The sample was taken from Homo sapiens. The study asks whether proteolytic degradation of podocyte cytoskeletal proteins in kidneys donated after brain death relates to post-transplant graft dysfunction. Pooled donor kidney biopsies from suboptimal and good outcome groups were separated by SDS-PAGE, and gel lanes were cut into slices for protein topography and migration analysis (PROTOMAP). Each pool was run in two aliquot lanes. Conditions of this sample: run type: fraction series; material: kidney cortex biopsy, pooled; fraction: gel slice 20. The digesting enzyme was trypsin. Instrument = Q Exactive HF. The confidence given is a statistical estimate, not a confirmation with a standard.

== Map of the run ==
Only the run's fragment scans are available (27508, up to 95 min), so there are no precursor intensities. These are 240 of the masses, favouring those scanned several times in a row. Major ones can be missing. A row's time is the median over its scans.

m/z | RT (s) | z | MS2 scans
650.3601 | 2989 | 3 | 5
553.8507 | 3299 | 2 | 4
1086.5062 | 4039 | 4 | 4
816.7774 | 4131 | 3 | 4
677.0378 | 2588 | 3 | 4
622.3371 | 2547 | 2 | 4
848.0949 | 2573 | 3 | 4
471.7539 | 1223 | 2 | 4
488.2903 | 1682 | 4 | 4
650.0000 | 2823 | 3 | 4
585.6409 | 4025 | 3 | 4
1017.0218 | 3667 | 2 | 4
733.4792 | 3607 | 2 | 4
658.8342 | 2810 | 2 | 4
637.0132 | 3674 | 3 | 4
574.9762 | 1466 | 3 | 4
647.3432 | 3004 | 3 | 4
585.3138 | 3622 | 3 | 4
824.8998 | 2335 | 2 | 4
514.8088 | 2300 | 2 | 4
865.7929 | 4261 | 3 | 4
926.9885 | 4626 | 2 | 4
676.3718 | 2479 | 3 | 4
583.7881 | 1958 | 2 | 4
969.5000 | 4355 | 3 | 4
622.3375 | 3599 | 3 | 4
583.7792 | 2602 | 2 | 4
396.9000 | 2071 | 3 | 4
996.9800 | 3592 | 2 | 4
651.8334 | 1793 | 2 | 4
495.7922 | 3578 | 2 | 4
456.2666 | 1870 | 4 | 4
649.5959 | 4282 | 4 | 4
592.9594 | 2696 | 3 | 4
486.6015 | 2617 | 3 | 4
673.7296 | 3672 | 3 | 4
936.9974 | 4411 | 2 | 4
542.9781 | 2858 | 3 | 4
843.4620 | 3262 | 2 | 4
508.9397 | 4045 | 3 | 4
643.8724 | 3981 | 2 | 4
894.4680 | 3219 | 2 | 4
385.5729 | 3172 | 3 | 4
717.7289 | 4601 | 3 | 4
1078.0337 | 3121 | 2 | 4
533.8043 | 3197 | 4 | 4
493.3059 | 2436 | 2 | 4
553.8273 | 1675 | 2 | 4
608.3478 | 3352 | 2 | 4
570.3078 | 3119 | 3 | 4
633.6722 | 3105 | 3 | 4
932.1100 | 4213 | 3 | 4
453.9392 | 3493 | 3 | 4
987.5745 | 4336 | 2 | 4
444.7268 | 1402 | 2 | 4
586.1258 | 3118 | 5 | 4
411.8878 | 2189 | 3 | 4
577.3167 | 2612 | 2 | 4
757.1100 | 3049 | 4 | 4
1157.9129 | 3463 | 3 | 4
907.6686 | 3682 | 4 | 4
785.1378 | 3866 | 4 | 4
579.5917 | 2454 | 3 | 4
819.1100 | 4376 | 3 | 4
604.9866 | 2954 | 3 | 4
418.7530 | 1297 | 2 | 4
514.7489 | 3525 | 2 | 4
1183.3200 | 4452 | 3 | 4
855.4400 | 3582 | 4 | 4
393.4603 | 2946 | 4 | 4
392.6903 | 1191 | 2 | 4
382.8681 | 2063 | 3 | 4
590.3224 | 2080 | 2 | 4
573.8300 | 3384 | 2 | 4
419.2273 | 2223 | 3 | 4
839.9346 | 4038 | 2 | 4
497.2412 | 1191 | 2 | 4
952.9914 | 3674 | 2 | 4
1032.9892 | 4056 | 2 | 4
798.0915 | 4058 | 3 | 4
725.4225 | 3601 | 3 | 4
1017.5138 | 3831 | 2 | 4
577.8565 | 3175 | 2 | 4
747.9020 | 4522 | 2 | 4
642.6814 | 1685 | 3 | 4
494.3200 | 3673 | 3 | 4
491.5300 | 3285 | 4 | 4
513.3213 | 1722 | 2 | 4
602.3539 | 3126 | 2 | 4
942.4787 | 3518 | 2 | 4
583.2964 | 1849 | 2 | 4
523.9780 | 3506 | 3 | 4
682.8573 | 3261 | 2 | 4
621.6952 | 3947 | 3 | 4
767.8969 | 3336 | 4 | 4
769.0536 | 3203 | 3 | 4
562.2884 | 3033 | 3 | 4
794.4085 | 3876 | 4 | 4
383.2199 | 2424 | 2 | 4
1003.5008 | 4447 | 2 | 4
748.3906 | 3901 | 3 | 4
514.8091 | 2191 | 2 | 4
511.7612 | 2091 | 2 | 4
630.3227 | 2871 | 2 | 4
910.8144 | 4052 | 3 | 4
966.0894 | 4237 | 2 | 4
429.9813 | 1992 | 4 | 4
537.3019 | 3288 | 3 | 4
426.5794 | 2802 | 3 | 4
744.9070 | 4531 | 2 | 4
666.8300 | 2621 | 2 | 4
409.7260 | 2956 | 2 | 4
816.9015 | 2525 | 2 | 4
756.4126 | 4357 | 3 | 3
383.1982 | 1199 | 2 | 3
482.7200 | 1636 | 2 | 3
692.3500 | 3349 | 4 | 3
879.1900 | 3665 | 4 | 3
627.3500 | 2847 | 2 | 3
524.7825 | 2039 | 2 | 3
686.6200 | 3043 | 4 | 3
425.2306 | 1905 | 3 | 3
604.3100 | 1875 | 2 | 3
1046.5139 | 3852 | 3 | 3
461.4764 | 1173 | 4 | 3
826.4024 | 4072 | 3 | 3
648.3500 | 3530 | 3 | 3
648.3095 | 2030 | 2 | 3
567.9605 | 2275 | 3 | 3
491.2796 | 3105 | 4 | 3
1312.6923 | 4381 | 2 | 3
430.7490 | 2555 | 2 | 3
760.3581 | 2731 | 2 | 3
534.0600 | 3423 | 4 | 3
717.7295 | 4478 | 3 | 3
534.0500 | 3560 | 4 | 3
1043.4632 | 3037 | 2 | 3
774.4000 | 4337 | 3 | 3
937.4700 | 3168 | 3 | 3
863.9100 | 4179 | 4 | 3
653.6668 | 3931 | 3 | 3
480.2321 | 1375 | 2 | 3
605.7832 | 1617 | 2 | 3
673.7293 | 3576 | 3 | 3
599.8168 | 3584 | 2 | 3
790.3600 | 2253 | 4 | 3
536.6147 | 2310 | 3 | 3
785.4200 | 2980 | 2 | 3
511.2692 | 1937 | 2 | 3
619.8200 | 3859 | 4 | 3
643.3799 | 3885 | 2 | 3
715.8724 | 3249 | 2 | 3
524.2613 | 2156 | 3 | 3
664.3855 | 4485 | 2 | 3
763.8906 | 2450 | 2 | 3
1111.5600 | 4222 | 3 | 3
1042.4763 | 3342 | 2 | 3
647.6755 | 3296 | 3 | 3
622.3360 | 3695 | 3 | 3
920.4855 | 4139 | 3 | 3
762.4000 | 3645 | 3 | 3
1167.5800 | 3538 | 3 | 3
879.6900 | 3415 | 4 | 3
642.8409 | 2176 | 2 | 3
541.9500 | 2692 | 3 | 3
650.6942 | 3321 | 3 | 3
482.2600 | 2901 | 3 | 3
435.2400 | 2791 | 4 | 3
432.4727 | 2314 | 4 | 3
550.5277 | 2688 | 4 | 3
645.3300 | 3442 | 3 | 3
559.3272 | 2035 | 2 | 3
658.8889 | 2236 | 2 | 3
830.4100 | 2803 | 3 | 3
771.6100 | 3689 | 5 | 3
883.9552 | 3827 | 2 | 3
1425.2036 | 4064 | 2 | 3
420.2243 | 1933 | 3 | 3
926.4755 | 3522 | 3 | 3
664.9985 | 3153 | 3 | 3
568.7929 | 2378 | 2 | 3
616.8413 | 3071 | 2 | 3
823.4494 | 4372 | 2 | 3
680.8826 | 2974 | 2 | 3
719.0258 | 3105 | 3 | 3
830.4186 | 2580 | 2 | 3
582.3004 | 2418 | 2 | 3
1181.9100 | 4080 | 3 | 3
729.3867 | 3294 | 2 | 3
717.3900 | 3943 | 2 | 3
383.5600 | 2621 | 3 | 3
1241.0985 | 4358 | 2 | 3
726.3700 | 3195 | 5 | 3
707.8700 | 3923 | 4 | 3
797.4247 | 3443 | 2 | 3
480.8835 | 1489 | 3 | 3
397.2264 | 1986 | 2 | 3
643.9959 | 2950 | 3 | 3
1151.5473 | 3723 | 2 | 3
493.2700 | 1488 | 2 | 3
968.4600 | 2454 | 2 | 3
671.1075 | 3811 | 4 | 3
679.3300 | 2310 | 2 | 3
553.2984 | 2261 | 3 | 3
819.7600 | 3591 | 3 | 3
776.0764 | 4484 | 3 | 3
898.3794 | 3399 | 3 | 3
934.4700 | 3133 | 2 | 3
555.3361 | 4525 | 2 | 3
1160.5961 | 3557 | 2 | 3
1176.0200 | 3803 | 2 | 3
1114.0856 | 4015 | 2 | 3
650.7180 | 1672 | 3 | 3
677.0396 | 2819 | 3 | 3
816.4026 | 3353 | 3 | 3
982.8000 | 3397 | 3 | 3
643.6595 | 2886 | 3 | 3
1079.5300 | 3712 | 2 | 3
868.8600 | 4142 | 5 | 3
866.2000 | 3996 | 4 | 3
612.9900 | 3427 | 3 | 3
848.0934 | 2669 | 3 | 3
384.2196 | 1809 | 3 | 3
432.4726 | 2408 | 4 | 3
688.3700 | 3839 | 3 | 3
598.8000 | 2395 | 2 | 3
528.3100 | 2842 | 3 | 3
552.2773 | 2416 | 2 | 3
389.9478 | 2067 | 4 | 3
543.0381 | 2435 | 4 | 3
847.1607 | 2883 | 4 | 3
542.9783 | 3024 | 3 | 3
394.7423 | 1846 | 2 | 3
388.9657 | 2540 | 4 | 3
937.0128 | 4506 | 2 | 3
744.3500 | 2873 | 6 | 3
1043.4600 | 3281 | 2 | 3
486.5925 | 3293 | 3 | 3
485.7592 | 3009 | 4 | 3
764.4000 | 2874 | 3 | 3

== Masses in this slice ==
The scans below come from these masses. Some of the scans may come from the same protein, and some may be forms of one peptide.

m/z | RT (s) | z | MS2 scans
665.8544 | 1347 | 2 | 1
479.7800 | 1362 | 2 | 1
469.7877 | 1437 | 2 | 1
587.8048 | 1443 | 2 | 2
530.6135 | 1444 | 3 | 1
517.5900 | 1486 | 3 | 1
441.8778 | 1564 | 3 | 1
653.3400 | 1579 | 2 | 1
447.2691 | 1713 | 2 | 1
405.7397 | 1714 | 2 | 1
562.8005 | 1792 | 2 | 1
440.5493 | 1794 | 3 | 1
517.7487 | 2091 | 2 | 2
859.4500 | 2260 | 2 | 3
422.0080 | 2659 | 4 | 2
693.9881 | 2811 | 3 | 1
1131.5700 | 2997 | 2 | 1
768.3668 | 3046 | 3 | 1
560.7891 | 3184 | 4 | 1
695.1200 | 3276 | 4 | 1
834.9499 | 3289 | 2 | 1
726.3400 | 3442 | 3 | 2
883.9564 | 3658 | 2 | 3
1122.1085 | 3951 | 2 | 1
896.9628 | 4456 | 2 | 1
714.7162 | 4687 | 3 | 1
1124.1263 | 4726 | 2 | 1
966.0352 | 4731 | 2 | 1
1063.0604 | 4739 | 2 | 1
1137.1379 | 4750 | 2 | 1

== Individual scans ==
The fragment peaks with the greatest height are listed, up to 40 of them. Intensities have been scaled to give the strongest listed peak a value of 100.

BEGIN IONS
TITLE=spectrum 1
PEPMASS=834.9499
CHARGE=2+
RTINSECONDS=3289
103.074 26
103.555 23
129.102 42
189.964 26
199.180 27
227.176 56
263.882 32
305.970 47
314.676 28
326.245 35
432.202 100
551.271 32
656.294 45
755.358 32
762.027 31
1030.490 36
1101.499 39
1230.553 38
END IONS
Matches:
1) LLVLEAFQVSHPC(cam)R [99%]
Source protein: Maleylacetoacetate isomerase (GSTZ1, O43708)
Explained peaks:
ion	m/z
y3	432.202
y5	656.294
y6	755.358
y8	1030.490
y9(2+)	551.271
y10	1230.553
b2	227.176
b3	326.245
a2	199.180

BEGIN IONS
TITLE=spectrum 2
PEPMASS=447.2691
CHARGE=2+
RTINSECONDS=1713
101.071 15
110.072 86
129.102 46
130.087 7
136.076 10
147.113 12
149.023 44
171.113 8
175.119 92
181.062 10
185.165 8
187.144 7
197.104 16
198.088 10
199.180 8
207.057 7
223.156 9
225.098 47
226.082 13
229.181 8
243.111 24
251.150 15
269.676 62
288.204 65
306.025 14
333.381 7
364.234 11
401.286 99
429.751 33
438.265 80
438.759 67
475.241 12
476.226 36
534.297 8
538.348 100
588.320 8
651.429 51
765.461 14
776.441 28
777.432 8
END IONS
Matches:
1) QNIHLIR [99%]
Source protein: Probable ribosome biogenesis protein RLP24 (RSL24D1, Q9UHA3)
Explained peaks:
ion	m/z
y1	175.119
y2	288.204
y3	401.286
y4	538.348
y4(2+)	269.676
y5	651.429
y6	765.461
b2	243.111
b2-H2O	225.098
b2-NH3	226.082
b4-H2O	475.241
b4-NH3	476.226
b5-H2O	588.320
a1	101.071
parent-H2O(2+)	438.265
parent-NH3(2+)	438.759
internal IH-CO	223.156
internal IH	251.150
internal IHL	364.234
immonium H	110.072

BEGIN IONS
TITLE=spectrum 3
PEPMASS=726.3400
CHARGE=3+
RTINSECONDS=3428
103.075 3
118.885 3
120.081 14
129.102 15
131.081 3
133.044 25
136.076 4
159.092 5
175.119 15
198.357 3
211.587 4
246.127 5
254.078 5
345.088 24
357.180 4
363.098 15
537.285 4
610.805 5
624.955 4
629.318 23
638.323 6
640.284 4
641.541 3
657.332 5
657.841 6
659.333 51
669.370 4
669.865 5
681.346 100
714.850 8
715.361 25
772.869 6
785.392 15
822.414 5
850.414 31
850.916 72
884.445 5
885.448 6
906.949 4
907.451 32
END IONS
Matches:
1) DSC(cam)IGVDDRSWVFTYAQR with an M+2 precursor [99%]
Source protein: SPRY domain-containing protein 4 (SPRYD4, Q8WW59)
Explained peaks:
ion	m/z
y1	175.119
y4	537.285
y5	638.323
y6	785.392
y7	884.445
y10(2+)	657.332
y11(2+)	714.850
y14(2+)	850.414
y15(2+)	906.949
b3	363.098
b3-H2O	345.088
immonium F	120.081
immonium C(cam)	133.044
immonium Y	136.076
immonium W	159.092
y14(2+) M+1	850.916
y7 M+1	885.448
y15(2+) M+1	907.451

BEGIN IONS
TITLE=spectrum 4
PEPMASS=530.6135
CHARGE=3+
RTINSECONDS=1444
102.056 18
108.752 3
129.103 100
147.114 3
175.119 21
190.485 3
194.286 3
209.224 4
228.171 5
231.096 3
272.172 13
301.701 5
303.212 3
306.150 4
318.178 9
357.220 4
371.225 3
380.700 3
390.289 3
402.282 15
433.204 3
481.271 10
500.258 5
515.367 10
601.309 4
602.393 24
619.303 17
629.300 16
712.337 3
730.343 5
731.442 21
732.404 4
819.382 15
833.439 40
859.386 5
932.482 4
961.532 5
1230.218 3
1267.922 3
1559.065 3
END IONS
Matches:
1) QRNTETEESLVKR [99%]
Source protein: Guanylate kinase (GUK1, Q16774)
Explained peaks:
ion	m/z
y1	175.119
y2	303.212
y3	402.282
y4	515.367
y5	602.393
y5(2+)	301.701
y6	731.442
y8	961.532
y8(2+)	481.271
b4	500.258
b5	629.300
b6	730.343
b7	859.386
y6-H2O(2+)	357.220
b5-H2O(2+)	306.150
b6-H2O	712.337
a5	601.309
immonium E	102.056

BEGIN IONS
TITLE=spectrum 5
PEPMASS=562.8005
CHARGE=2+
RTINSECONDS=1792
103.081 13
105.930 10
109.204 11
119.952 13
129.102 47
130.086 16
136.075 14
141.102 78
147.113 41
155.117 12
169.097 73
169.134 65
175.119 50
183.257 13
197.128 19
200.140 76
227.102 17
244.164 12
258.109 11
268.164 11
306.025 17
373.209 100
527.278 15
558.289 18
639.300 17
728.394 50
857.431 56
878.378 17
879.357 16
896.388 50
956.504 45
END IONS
Matches:
1) APVEGIGQPEK [99%]
Source protein: SPRY domain-containing protein 4 (SPRYD4, Q8WW59)
Explained peaks:
ion	m/z
y1	147.113
y3	373.209
y5	558.289
y7	728.394
y8	857.431
y9	956.504
y10(2+)	527.278
b2	169.097
b3	268.164
y1-H2O	129.102
y1-NH3	130.086
a2	141.102
internal PV-CO	169.134
internal PV	197.128
internal PE	227.102

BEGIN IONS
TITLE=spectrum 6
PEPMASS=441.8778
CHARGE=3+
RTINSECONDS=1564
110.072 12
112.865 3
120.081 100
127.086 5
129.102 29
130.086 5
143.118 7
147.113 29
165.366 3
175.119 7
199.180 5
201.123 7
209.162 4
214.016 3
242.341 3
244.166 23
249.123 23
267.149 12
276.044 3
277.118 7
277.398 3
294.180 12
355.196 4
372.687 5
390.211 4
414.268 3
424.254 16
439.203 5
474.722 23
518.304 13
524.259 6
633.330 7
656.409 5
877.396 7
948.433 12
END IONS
Matches:
1) FEVADEDKQSR [99%]
Source protein: Transmembrane protein 134 (TMEM134, Q9H6X4)
Explained peaks:
ion	m/z
y1	175.119
y3	390.211
y4	518.304
y5	633.330
y7	877.396
y7(2+)	439.203
y8	948.433
y8(2+)	474.722
y9(2+)	524.259
b2	277.118
y6-H2O(2+)	372.687
a2	249.123
immonium F	120.081

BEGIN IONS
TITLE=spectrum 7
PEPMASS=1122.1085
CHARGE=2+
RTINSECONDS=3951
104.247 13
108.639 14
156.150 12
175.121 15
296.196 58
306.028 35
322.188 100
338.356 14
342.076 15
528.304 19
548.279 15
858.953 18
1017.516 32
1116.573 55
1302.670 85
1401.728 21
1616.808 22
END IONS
Matches:
1) LSLVDVSQVSVVHTLQTDFR [90%]
Source protein: SPRY domain-containing protein 4 (SPRYD4, Q8WW59)
Explained peaks:
ion	m/z
y1	175.121
y2	322.188
y8	1017.516
y9	1116.573
y11	1302.670
y12	1401.728
y14	1616.808
b5	528.304
b3-H2O	296.196

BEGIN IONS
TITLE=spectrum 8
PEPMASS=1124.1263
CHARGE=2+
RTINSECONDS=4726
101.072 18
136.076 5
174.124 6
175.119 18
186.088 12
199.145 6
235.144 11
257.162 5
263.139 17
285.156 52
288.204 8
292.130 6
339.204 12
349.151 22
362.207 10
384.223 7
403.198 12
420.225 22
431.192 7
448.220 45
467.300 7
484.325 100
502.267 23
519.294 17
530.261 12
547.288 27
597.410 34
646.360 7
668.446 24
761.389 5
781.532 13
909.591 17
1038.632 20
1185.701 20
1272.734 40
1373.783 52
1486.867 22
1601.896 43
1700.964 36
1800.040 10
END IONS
Matches:
1) VGQYVVDLTSFEQLALPVLR [99%]
Source protein: Cancer-related nucleoside-triphosphatase (NTPCR, Q9BSD7)
Explained peaks:
ion	m/z
y1	175.119
y2	288.204
y4	484.325
y5	597.410
y6	668.446
y7	781.532
y8	909.591
y9	1038.632
y10	1185.701
y11	1272.734
y12	1373.783
y13	1486.867
y14	1601.896
y15	1700.964
y16	1800.040
b3	285.156
b4	448.220
b5	547.288
b6	646.360
b7	761.389
y4-NH3	467.300
b4-NH3	431.192
b5-NH3	530.261
a3	257.162
a4	420.225
a5	519.294
internal GQ	186.088
internal VV	199.145
internal YV-CO	235.144
internal YV	263.139
internal QY	292.130
internal GQY	349.151
internal YVV	362.207
immonium Q	101.072
immonium Y	136.076

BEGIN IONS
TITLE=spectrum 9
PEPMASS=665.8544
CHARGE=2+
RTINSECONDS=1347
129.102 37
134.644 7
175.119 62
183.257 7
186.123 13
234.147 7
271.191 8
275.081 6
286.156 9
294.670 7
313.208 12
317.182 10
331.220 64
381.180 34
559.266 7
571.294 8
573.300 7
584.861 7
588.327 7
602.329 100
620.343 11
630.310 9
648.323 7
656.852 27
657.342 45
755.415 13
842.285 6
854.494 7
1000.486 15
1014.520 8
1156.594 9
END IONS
Matches:
1) GKNC(cam)VAIAADRR [99%]
Source protein: Proteasome subunit beta type-3 (PSMB3, P49720)
Explained peaks:
ion	m/z
y1	175.119
y2	331.220
y5	588.327
y10(2+)	573.300
b2	186.123
b5	559.266
b6	630.310
b10	1000.486
b11	1156.594
y2-H2O	313.208
y5-NH3	571.294
y7-NH3	755.415
y8-NH3	854.494
y9-NH3	1014.520
parent-H2O(2+)	656.852
parent-NH3(2+)	657.342
internal NC(cam)	275.081

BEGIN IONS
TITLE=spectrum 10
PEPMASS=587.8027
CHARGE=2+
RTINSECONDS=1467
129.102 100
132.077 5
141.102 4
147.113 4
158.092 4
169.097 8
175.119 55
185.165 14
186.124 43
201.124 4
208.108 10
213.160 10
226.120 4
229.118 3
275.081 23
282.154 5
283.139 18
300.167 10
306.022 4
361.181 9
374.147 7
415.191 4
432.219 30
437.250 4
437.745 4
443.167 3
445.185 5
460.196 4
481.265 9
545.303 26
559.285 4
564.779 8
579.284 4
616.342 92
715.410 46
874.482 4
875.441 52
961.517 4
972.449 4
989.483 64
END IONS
Compared with scan 9, the neutral mass is about 156.10 Da lighter. The peaks in common include scan 9's b2 and y1. Shifted by that mass: that scan's y5 to 432.219 (y4 here).
Matches:
1) GKNC(cam)VAIAADR [99%]
Source protein: Proteasome subunit beta type-3 (PSMB3, P49720)
Explained peaks:
ion	m/z
y1	175.119
y3	361.181
y4	432.219
y5	545.303
y6	616.342
y7	715.410
y8	875.441
y9	989.483
b2	186.124
b3	300.167
b4	460.196
y1-NH3	158.092
y4-NH3	415.191
y9-NH3	972.449
b2-NH3	169.097
b3-H2O	282.154
b3-NH3	283.139
b4-NH3	443.167
parent-NH3(2+)	579.284
internal NC(cam)	275.081
internal NC(cam)V	374.147
internal NC(cam)VA	445.185

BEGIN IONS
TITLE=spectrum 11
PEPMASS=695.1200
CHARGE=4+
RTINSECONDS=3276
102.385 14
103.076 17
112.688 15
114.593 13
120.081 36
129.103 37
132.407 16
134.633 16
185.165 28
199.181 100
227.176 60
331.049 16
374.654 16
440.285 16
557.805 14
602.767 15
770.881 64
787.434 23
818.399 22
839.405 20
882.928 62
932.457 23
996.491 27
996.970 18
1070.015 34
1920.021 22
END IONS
Matches:
1) LLVLEAFQVSHPC(cam)RQPDTPTELRA [90%]
Source protein: Maleylacetoacetate isomerase (GSTZ1, O43708)
Explained peaks:
ion	m/z
y7	787.434
y13(2+)	770.881
y14(2+)	839.405
y15(2+)	882.928
y16(2+)	932.457
y17(2+)	996.491
y18(2+)	1070.015
b2	227.176
a2	199.181
immonium F	120.081

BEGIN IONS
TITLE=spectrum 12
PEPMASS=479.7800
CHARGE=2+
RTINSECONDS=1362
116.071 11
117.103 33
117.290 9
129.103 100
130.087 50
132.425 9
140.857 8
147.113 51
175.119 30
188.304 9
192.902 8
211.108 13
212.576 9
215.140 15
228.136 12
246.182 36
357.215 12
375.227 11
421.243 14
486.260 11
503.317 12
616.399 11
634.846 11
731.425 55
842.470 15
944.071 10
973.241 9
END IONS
Matches:
1) VQDIKEVK [99%]
Source protein: Probable ribosome biogenesis protein RLP24 (RSL24D1, Q9UHA3)
Explained peaks:
ion	m/z
y1	147.113
y2	246.182
y3	375.227
y4	503.317
y5	616.399
y6	731.425
b2	228.136
y1-H2O	129.103
y1-NH3	130.087
y3-H2O	357.215
y7-NH3	842.470
y7-H2O(2+)	421.243
b2-NH3	211.108
internal DIKE	486.260

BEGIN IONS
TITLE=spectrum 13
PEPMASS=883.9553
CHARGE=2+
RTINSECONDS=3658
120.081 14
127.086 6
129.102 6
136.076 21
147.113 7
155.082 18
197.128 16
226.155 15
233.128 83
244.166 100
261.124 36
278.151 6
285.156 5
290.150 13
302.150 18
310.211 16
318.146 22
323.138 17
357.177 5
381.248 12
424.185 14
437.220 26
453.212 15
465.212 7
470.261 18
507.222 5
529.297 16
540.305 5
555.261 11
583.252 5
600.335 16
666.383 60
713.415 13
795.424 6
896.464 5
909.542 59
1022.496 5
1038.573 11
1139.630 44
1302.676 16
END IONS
Matches:
1) FGPYYTEPVIAGLDPK [99%]
Source protein: Proteasome subunit beta type-3 (PSMB3, P49720)
Explained peaks:
ion	m/z
y1	147.113
y2	244.166
y5	529.297
y6	600.335
y7	713.415
y9	909.542
y10	1038.573
y11	1139.630
b3	302.150
b4	465.212
y1-H2O	129.102
y2-H2O	226.155
a4	437.220
internal GP-CO	127.086
internal GP	155.082
internal PV	197.128
internal PY-CO	233.128
internal PY	261.124
internal PVI	310.211
internal GPY	318.146
internal AGLD	357.177
internal PVIA	381.248
internal PYY	424.185
immonium F	120.081
immonium Y	136.076

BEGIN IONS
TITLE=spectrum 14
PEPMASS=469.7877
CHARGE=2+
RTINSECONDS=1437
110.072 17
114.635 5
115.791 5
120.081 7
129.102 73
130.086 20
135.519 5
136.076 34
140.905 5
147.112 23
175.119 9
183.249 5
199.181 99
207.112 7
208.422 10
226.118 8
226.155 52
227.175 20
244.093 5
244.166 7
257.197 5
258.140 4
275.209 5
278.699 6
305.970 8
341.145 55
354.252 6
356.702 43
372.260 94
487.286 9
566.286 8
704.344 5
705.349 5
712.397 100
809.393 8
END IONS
Matches:
1) LLPQDPKK [98%]
Source protein: Maleylacetoacetate isomerase (GSTZ1, O43708)
Explained peaks:
ion	m/z
y1	147.112
y2	275.209
y3	372.260
y4	487.286
y6	712.397
y6(2+)	356.702
b2	227.175
y1-H2O	129.102
y1-NH3	130.086
y2-H2O	257.197
y3-H2O	354.252
a2	199.181
internal PQ	226.118
internal PK	226.155
internal QD	244.093
internal PQD	341.145

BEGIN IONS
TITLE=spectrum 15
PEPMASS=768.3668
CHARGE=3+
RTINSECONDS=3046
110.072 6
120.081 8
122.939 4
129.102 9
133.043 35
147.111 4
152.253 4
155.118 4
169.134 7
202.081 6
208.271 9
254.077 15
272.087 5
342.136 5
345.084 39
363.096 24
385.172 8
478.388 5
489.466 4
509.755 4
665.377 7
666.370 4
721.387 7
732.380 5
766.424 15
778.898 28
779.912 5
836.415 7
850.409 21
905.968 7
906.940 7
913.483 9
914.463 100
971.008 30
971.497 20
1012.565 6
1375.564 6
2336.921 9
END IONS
Matches:
1) DSC(cam)IGVDDRSWVFTYAQRK [99%]
Source protein: SPRY domain-containing protein 4 (SPRYD4, Q8WW59)
Explained peaks:
ion	m/z
y1	147.111
y5	665.377
y6	766.424
y7	913.483
y8	1012.565
y11(2+)	721.387
y12(2+)	778.898
y13(2+)	836.415
y15(2+)	914.463
y16(2+)	971.008
b3	363.096
y1-H2O	129.102
b3-H2O	345.084
immonium F	120.081
immonium C(cam)	133.043

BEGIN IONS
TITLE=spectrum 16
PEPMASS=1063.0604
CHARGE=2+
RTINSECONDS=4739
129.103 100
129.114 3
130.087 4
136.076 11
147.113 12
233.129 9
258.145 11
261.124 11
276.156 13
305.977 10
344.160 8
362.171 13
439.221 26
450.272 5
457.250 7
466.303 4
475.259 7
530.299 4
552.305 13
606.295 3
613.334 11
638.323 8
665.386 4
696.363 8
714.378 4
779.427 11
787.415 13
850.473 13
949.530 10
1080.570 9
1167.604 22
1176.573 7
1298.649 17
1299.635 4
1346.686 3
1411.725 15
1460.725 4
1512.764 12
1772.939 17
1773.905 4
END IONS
Matches:
1) (pyro)-QIKPYTLMSMVANLLYEK [99%]
Source protein: Proteasome subunit beta type-3 (PSMB3, P49720)
Explained peaks:
ion	m/z
y1	147.113
y2	276.156
y3	439.221
y4	552.305
y5	665.386
y6	779.427
y7	850.473
y8	949.530
y9	1080.570
y10	1167.604
y11	1298.649
y12	1411.725
y13	1512.764
b4	450.272
b5	613.334
b6	714.378
b10	1176.573
b11(2+)	638.323
b12	1346.686
b13	1460.725
b14(2+)	787.415
y1-H2O	129.103
y1-NH3	130.087
y2-H2O	258.145
b6-H2O	696.363
internal PY-CO	233.129
internal PY	261.124
internal PYT-H2O	344.160
internal PYT	362.171
internal PYTLM	606.295
immonium Y	136.076

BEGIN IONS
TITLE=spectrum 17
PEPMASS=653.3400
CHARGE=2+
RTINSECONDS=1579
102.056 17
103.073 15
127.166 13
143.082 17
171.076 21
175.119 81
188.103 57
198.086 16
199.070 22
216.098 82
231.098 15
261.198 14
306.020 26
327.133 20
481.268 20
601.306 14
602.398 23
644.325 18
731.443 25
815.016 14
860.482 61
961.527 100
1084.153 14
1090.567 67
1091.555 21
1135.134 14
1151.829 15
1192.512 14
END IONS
Against scan 4, the neutral mass is about 284.15 Da lighter. Recurring here: that scan's y1, y5, y6, y8 and y8(2+). Shifted by that mass: scan 4's b4 to 216.098 (b2 here).
Matches:
1) NTETEESLVKR [90%]
Source protein: Guanylate kinase (GUK1, Q16774)
Explained peaks:
ion	m/z
y1	175.119
y5	602.398
y6	731.443
y7	860.482
y8	961.527
y8(2+)	481.268
y9	1090.567
b2	216.098
b2-H2O	198.086
b2-NH3	199.070
b3-H2O	327.133
a2	188.103
parent-H2O(2+)	644.325
internal TE	231.098
immonium E	102.056

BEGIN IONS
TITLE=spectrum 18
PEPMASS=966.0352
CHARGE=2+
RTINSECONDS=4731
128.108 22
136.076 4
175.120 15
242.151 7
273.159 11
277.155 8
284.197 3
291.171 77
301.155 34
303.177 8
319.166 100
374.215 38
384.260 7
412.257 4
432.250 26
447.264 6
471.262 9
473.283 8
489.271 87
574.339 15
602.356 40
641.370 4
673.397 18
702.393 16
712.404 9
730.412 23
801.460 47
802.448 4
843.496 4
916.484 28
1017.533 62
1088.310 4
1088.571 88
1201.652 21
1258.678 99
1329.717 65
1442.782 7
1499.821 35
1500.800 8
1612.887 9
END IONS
Matches:
1) (ac)-LYIGLAGLATDVQTVAQR [85%]
Source protein: Proteasome subunit beta type-3 (PSMB3, P49720)
Explained peaks:
ion	m/z
y1	175.120
y2	303.177
y3	374.215
y4	473.283
y5	574.339
y6	702.393
y7	801.460
y8	916.484
y9	1017.533
y10	1088.571
y11	1201.652
y12	1258.678
y13	1329.717
y14	1442.782
y15	1499.821
y16	1612.887
b2	319.166
b3	432.250
b4	489.271
b5	602.356
b6	673.397
b7	730.412
b8	843.496
b2-H2O	301.155
b4-H2O	471.262
b7-H2O	712.404
a1	128.108
a2	291.171
internal GLA	242.151
internal YI	277.155
internal IGL	284.197
internal YIGL	447.264
immonium Y	136.076

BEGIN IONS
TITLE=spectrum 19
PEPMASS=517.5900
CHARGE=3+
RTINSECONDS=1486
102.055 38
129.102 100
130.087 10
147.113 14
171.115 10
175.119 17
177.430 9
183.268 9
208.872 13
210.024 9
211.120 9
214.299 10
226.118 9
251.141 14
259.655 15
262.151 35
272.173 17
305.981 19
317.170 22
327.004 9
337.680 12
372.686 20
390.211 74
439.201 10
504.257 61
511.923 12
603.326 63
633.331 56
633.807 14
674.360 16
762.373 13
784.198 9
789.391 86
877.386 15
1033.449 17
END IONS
Against scan 6, this peptide measures about 227.14 Da heavier. Shared peaks include scan 6's y1, y3, y5, y7 and y7(2+). Moved by the same mass: that scan's b2 to 504.257 (b4 here).
Matches:
1) ARFEVADEDKQSR [99%]
Source protein: Transmembrane protein 134 (TMEM134, Q9H6X4)
Explained peaks:
ion	m/z
y1	175.119
y2	262.151
y3	390.211
y4(2+)	259.655
y5	633.331
y5(2+)	317.170
y6	762.373
y7	877.386
y7(2+)	439.201
b4	504.257
b5	603.326
b6	674.360
b6(2+)	337.680
b7	789.391
b9	1033.449
y4-NH3(2+)	251.141
y6-H2O(2+)	372.686
b2-NH3	211.120
parent-NH3(3+)	511.923
immonium E	102.055

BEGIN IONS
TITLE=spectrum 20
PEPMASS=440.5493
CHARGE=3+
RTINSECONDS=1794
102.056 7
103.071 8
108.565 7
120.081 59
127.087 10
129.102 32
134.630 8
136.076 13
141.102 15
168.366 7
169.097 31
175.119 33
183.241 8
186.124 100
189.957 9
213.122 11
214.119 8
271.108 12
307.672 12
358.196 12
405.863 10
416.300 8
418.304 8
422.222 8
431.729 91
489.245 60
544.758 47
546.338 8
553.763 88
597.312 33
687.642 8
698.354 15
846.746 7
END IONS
Matches:
1) NVEDFTGPRER [99%]
Source protein: Signal peptidase complex subunit 3 (SPCS3, P61009)
Explained peaks:
ion	m/z
y1	175.119
y5(2+)	307.672
y6(2+)	358.196
y7(2+)	431.729
y8(2+)	489.245
y9(2+)	553.763
b2	214.119
y5-NH3	597.312
y6-NH3	698.354
y9-H2O(2+)	544.758
a2	186.124
immonium E	102.056
immonium F	120.081

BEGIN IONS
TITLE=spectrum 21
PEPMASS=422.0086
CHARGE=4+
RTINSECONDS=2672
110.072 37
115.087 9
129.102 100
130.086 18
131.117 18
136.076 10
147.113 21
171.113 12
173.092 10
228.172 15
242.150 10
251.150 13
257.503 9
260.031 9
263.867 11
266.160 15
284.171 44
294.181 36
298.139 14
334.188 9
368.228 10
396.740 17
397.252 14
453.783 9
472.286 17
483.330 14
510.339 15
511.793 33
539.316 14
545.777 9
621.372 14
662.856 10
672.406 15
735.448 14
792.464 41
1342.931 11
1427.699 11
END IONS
Matches:
1) LQKLPAELGPQLLHK [99%]
Source protein: COMM domain-containing protein 8 (COMMD8, Q9NX08)
Explained peaks:
ion	m/z
y1	147.113
y2	284.171
y3	397.252
y4	510.339
y6	735.448
y6(2+)	368.228
y7	792.464
y7(2+)	396.740
b2	242.150
b4	483.330
y1-H2O	129.102
y1-NH3	130.086
y2-H2O	266.160
y5-NH3	621.372
internal PAE	298.139
immonium H	110.072

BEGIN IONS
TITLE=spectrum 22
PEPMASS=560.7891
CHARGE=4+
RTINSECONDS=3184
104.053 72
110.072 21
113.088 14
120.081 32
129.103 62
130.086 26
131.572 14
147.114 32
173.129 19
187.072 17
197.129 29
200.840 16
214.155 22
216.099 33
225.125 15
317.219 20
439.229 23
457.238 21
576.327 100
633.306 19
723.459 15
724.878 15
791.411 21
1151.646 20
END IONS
Matches:
1) QISQMADDTVAELDRHLAVK [90%]
Source protein: Ribosome-recycling factor, mitochondrial (MRRF, Q96E11)
Explained peaks:
ion	m/z
y1	147.114
y3	317.219
y6	723.459
y10	1151.646
y10(2+)	576.327
y14(2+)	791.411
b4	457.238
y1-H2O	129.103
y1-NH3	130.086
b2-NH3	225.125
b4-H2O	439.229
a2	214.155
internal AD	187.072
internal SQ	216.099
immonium M	104.053
immonium H	110.072

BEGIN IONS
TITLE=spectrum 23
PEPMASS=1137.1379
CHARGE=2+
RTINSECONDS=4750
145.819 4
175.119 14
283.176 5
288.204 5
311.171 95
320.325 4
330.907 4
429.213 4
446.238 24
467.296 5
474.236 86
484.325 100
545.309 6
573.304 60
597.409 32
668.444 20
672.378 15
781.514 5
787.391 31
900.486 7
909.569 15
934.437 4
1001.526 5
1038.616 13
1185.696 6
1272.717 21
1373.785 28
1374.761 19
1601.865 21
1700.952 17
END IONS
Relative to scan 8, the neutral mass is about 26.02 Da heavier. The peaks in common include scan 8's y6, y7, y9, y10, y11, y12, y14 and y15. Moved by the same mass: that scan's b3 to 311.171, b4 to 474.236, b5 to 573.304, b6 to 672.378.
Matches:
1) (+26)-VGQYVVDLTSFEQLALPVLR [90%]
Source protein: Cancer-related nucleoside-triphosphatase (NTPCR, Q9BSD7)
Explained peaks:
ion	m/z
y1	175.119
y2	288.204
y4	484.325
y5	597.409
y6	668.444
y7	781.514
y9	1038.616
y10	1185.696
y11	1272.717
y12	1373.785
y14	1601.865
y15	1700.952
b3	311.171
b4	474.236
b5	573.304
b6	672.378
b7	787.391
b8	900.486
b9	1001.526
y4-NH3	467.296
a3	283.176
a4	446.238
a5	545.309

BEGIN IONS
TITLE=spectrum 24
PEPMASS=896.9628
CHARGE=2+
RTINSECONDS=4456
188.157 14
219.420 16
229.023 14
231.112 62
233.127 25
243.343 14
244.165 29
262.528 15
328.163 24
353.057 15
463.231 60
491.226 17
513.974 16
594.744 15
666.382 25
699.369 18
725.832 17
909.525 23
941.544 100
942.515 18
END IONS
Matches:
1) (+26)-FGPYYTEPVIAGLDPK [40%]
Source protein: Proteasome subunit beta type-3 (PSMB3, P49720), if the peptide is right
Explained peaks:
ion	m/z
y2	244.165
y9	909.525
b2	231.112
b3	328.163
b4	491.226
a4	463.231

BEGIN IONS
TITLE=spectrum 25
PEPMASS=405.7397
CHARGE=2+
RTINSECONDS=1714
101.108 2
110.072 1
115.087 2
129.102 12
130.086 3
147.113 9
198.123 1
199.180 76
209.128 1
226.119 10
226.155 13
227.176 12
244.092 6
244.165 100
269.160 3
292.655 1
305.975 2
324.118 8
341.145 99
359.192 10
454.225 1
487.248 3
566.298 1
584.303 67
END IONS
Relative to scan 14, the neutral mass is about 128.10 Da lighter. Shared peaks include that scan's b2 and y1. Shifted by that mass, divided by the ion's charge: scan 14's y3 to 244.165 (y2 here), y4 to 359.192 (y3 here), y6 to 584.303 (y5 here), y6(2+) to 292.655 (y5(2+) here).
Matches:
1) LLPQDPK [99%]
Source protein: Maleylacetoacetate isomerase (GSTZ1, O43708)
Explained peaks:
ion	m/z
y1	147.113
y2	244.165
y3	359.192
y4	487.248
y5	584.303
y5(2+)	292.655
b2	227.176
y1-H2O	129.102
y1-NH3	130.086
y2-H2O	226.155
y5-H2O	566.298
a2	199.180
internal PQ-CO	198.123
internal PQ	226.119
internal QD	244.092
internal PQD	341.145
immonium K	101.108

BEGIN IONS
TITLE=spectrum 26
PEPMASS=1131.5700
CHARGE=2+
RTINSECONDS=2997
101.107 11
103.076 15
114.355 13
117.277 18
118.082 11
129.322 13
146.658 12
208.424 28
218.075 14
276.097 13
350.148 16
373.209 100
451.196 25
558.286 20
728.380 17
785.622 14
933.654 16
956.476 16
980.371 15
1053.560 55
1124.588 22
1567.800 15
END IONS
Matches:
1) WYTMLANEKAPVEGIGQPEK with an M+1 precursor [80%]
2) WYTMLAN(deam)EKAPVEGIGQPEK [10%]
Source protein: SPRY domain-containing protein 4 (SPRYD4, Q8WW59)
Explained peaks, assuming the first:
ion	m/z
y3	373.209
y5	558.286
y10	1053.560
y11	1124.588
b2	350.148
b3	451.196
immonium K	101.107

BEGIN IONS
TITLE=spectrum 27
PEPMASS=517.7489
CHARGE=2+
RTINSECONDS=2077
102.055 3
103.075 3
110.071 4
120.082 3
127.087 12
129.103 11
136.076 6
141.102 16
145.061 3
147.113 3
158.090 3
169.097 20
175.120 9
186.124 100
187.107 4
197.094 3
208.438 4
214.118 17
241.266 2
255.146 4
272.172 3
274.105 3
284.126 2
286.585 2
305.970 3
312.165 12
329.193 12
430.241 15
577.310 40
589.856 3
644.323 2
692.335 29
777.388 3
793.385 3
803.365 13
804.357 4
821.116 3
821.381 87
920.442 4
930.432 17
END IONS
Matches:
1) NVEDFTGPR [99%]
Source protein: Signal peptidase complex subunit 3 (SPCS3, P61009)
Explained peaks:
ion	m/z
y1	175.120
y2	272.172
y3	329.193
y4	430.241
y5	577.310
y6	692.335
y7	821.381
y8	920.442
b2	214.118
y1-NH3	158.090
y2-NH3	255.146
y3-NH3	312.165
y7-H2O	803.365
y7-NH3	804.357
b2-NH3	197.094
a2	186.124
immonium E	102.055
immonium F	120.082

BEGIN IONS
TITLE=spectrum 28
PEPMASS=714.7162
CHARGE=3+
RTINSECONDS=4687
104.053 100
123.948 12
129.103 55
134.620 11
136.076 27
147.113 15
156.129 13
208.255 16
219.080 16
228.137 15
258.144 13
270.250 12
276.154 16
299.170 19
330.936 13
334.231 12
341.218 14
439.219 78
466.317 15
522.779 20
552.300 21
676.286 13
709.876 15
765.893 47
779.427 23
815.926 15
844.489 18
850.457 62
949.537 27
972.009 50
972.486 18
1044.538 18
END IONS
Relative to scan 16, this peptide measures about 17.02 Da heavier. Recurring here: scan 16's y1, y2, y3, y4, y6, y7 and y8.
Matches:
1) QIKPYTLMSMVANLLYEK [90%]
Source protein: Proteasome subunit beta type-3 (PSMB3, P49720)
Explained peaks:
ion	m/z
y1	147.113
y2	276.154
y3	439.219
y4	552.300
y6	779.427
y7	850.457
y8	949.537
b7	844.489
y1-H2O	129.103
y2-H2O	258.144
b9-H2O	1044.538
b9-H2O(2+)	522.779
internal MS	219.080
internal ANL	299.170
internal NLL	341.218
immonium M	104.053
immonium Y	136.076

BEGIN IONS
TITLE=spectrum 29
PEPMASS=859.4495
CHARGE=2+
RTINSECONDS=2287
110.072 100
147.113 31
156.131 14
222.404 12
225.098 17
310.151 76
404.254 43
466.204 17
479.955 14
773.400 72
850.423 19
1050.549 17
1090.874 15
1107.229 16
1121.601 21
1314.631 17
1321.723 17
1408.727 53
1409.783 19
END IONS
Matches:
1) TAHSSLALFRDDTGVK [90%]
Source protein: SPRY domain-containing protein 4 (SPRYD4, Q8WW59)
Explained peaks:
ion	m/z
y1	147.113
y4	404.254
y9	1050.549
y10	1121.601
y12	1321.723
y13	1408.727
y14(2+)	773.400
b3	310.151
b12	1314.631
b5-H2O	466.204
internal HS	225.098
immonium H	110.072

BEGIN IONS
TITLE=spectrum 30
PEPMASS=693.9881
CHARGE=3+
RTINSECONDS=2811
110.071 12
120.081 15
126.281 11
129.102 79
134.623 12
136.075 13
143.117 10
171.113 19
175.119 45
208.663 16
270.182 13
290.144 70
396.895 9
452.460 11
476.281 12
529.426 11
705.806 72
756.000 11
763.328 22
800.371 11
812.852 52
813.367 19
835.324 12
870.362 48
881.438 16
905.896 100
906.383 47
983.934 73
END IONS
Matches:
1) IGVADVDMSRDSC(cam)IGVDDR [99%]
Source protein: SPRY domain-containing protein 4 (SPRYD4, Q8WW59)
Explained peaks:
ion	m/z
y1	175.119
y2	290.144
y12(2+)	705.806
y13(2+)	763.328
y14(2+)	812.852
y15(2+)	870.362
y16(2+)	905.896
y18(2+)	983.934
b2	171.113
b3	270.182
a2	143.117

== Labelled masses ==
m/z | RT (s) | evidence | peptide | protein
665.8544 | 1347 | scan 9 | GKNC(cam)VAIAADRR | PSMB3
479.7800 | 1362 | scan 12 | VQDIKEVK | RSL24D1
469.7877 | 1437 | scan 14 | LLPQDPKK | GSTZ1
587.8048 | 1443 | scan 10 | GKNC(cam)VAIAADR | PSMB3
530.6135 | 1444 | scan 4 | QRNTETEESLVKR | GUK1
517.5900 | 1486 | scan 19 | ARFEVADEDKQSR | TMEM134
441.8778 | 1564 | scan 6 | FEVADEDKQSR | TMEM134
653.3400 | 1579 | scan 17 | NTETEESLVKR | GUK1
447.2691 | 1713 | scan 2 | QNIHLIR | RSL24D1
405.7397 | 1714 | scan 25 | LLPQDPK | GSTZ1
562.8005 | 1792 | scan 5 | APVEGIGQPEK | SPRYD4
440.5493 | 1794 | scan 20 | NVEDFTGPRER | SPCS3
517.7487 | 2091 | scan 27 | NVEDFTGPR | SPCS3
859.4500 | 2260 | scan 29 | TAHSSLALFRDDTGVK | SPRYD4
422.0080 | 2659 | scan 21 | LQKLPAELGPQLLHK | COMMD8
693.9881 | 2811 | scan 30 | IGVADVDMSRDSC(cam)IGVDDR | SPRYD4
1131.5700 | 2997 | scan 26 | WYTMLANEKAPVEGIGQPEK with an M+1 precursor (uncertain) | SPRYD4
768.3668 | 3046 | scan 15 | DSC(cam)IGVDDRSWVFTYAQRK | SPRYD4
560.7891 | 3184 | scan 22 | QISQMADDTVAELDRHLAVK | MRRF
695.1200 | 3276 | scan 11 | LLVLEAFQVSHPC(cam)RQPDTPTELRA | GSTZ1
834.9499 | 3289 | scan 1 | LLVLEAFQVSHPC(cam)R | GSTZ1
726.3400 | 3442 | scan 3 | DSC(cam)IGVDDRSWVFTYAQR with an M+2 precursor | SPRYD4
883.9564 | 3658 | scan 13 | FGPYYTEPVIAGLDPK | PSMB3
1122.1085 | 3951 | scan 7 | LSLVDVSQVSVVHTLQTDFR | SPRYD4
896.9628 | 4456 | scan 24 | (+26)-FGPYYTEPVIAGLDPK (only a guess) | PSMB3, if the peptide is right
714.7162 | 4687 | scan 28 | QIKPYTLMSMVANLLYEK | PSMB3
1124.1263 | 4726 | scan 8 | VGQYVVDLTSFEQLALPVLR | NTPCR
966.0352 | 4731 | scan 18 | (ac)-LYIGLAGLATDVQTVAQR | PSMB3
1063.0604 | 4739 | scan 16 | (pyro)-QIKPYTLMSMVANLLYEK | PSMB3
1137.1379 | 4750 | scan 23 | (+26)-VGQYVVDLTSFEQLALPVLR | NTPCR

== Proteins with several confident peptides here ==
- Scans 1, 11, 14 and 25: 4 peptides of Maleylacetoacetate isomerase (GSTZ1, O43708). These scans cover residues 88-95 and 193-216 of its 216 residues.
- Scans 2 and 12: 2 peptides of Probable ribosome biogenesis protein RLP24 (RSL24D1, Q9UHA3). These scans cover residues 121-135 of its 163 residues.
- Scans 3, 5, 7, 15, 26, 29 and 30: 7 peptides of SPRY domain-containing protein 4 (SPRYD4, Q8WW59). These scans cover residues 38-53, 102-150 and 162-181 of its 207 residues.
- Scans 4 and 17: 2 peptides of Guanylate kinase (GUK1, Q16774). These scans cover residues 136-148 of its 197 residues.
- Scans 6 and 19: 2 peptides of Transmembrane protein 134 (TMEM134, Q9H6X4). These scans cover residues 42-54 of its 195 residues.
- Scans 9, 10, 13, 16, 18 and 28: 5 peptides of Proteasome subunit beta type-3 (PSMB3, P49720). These scans cover residues 16-27, 49-66, 81-98 and 100-115 of its 205 residues. Scan 24 may belong here too.
- Scans 20 and 27: 2 peptides of Signal peptidase complex subunit 3 (SPCS3, P61009). These scans cover residues 50-60 of its 180 residues.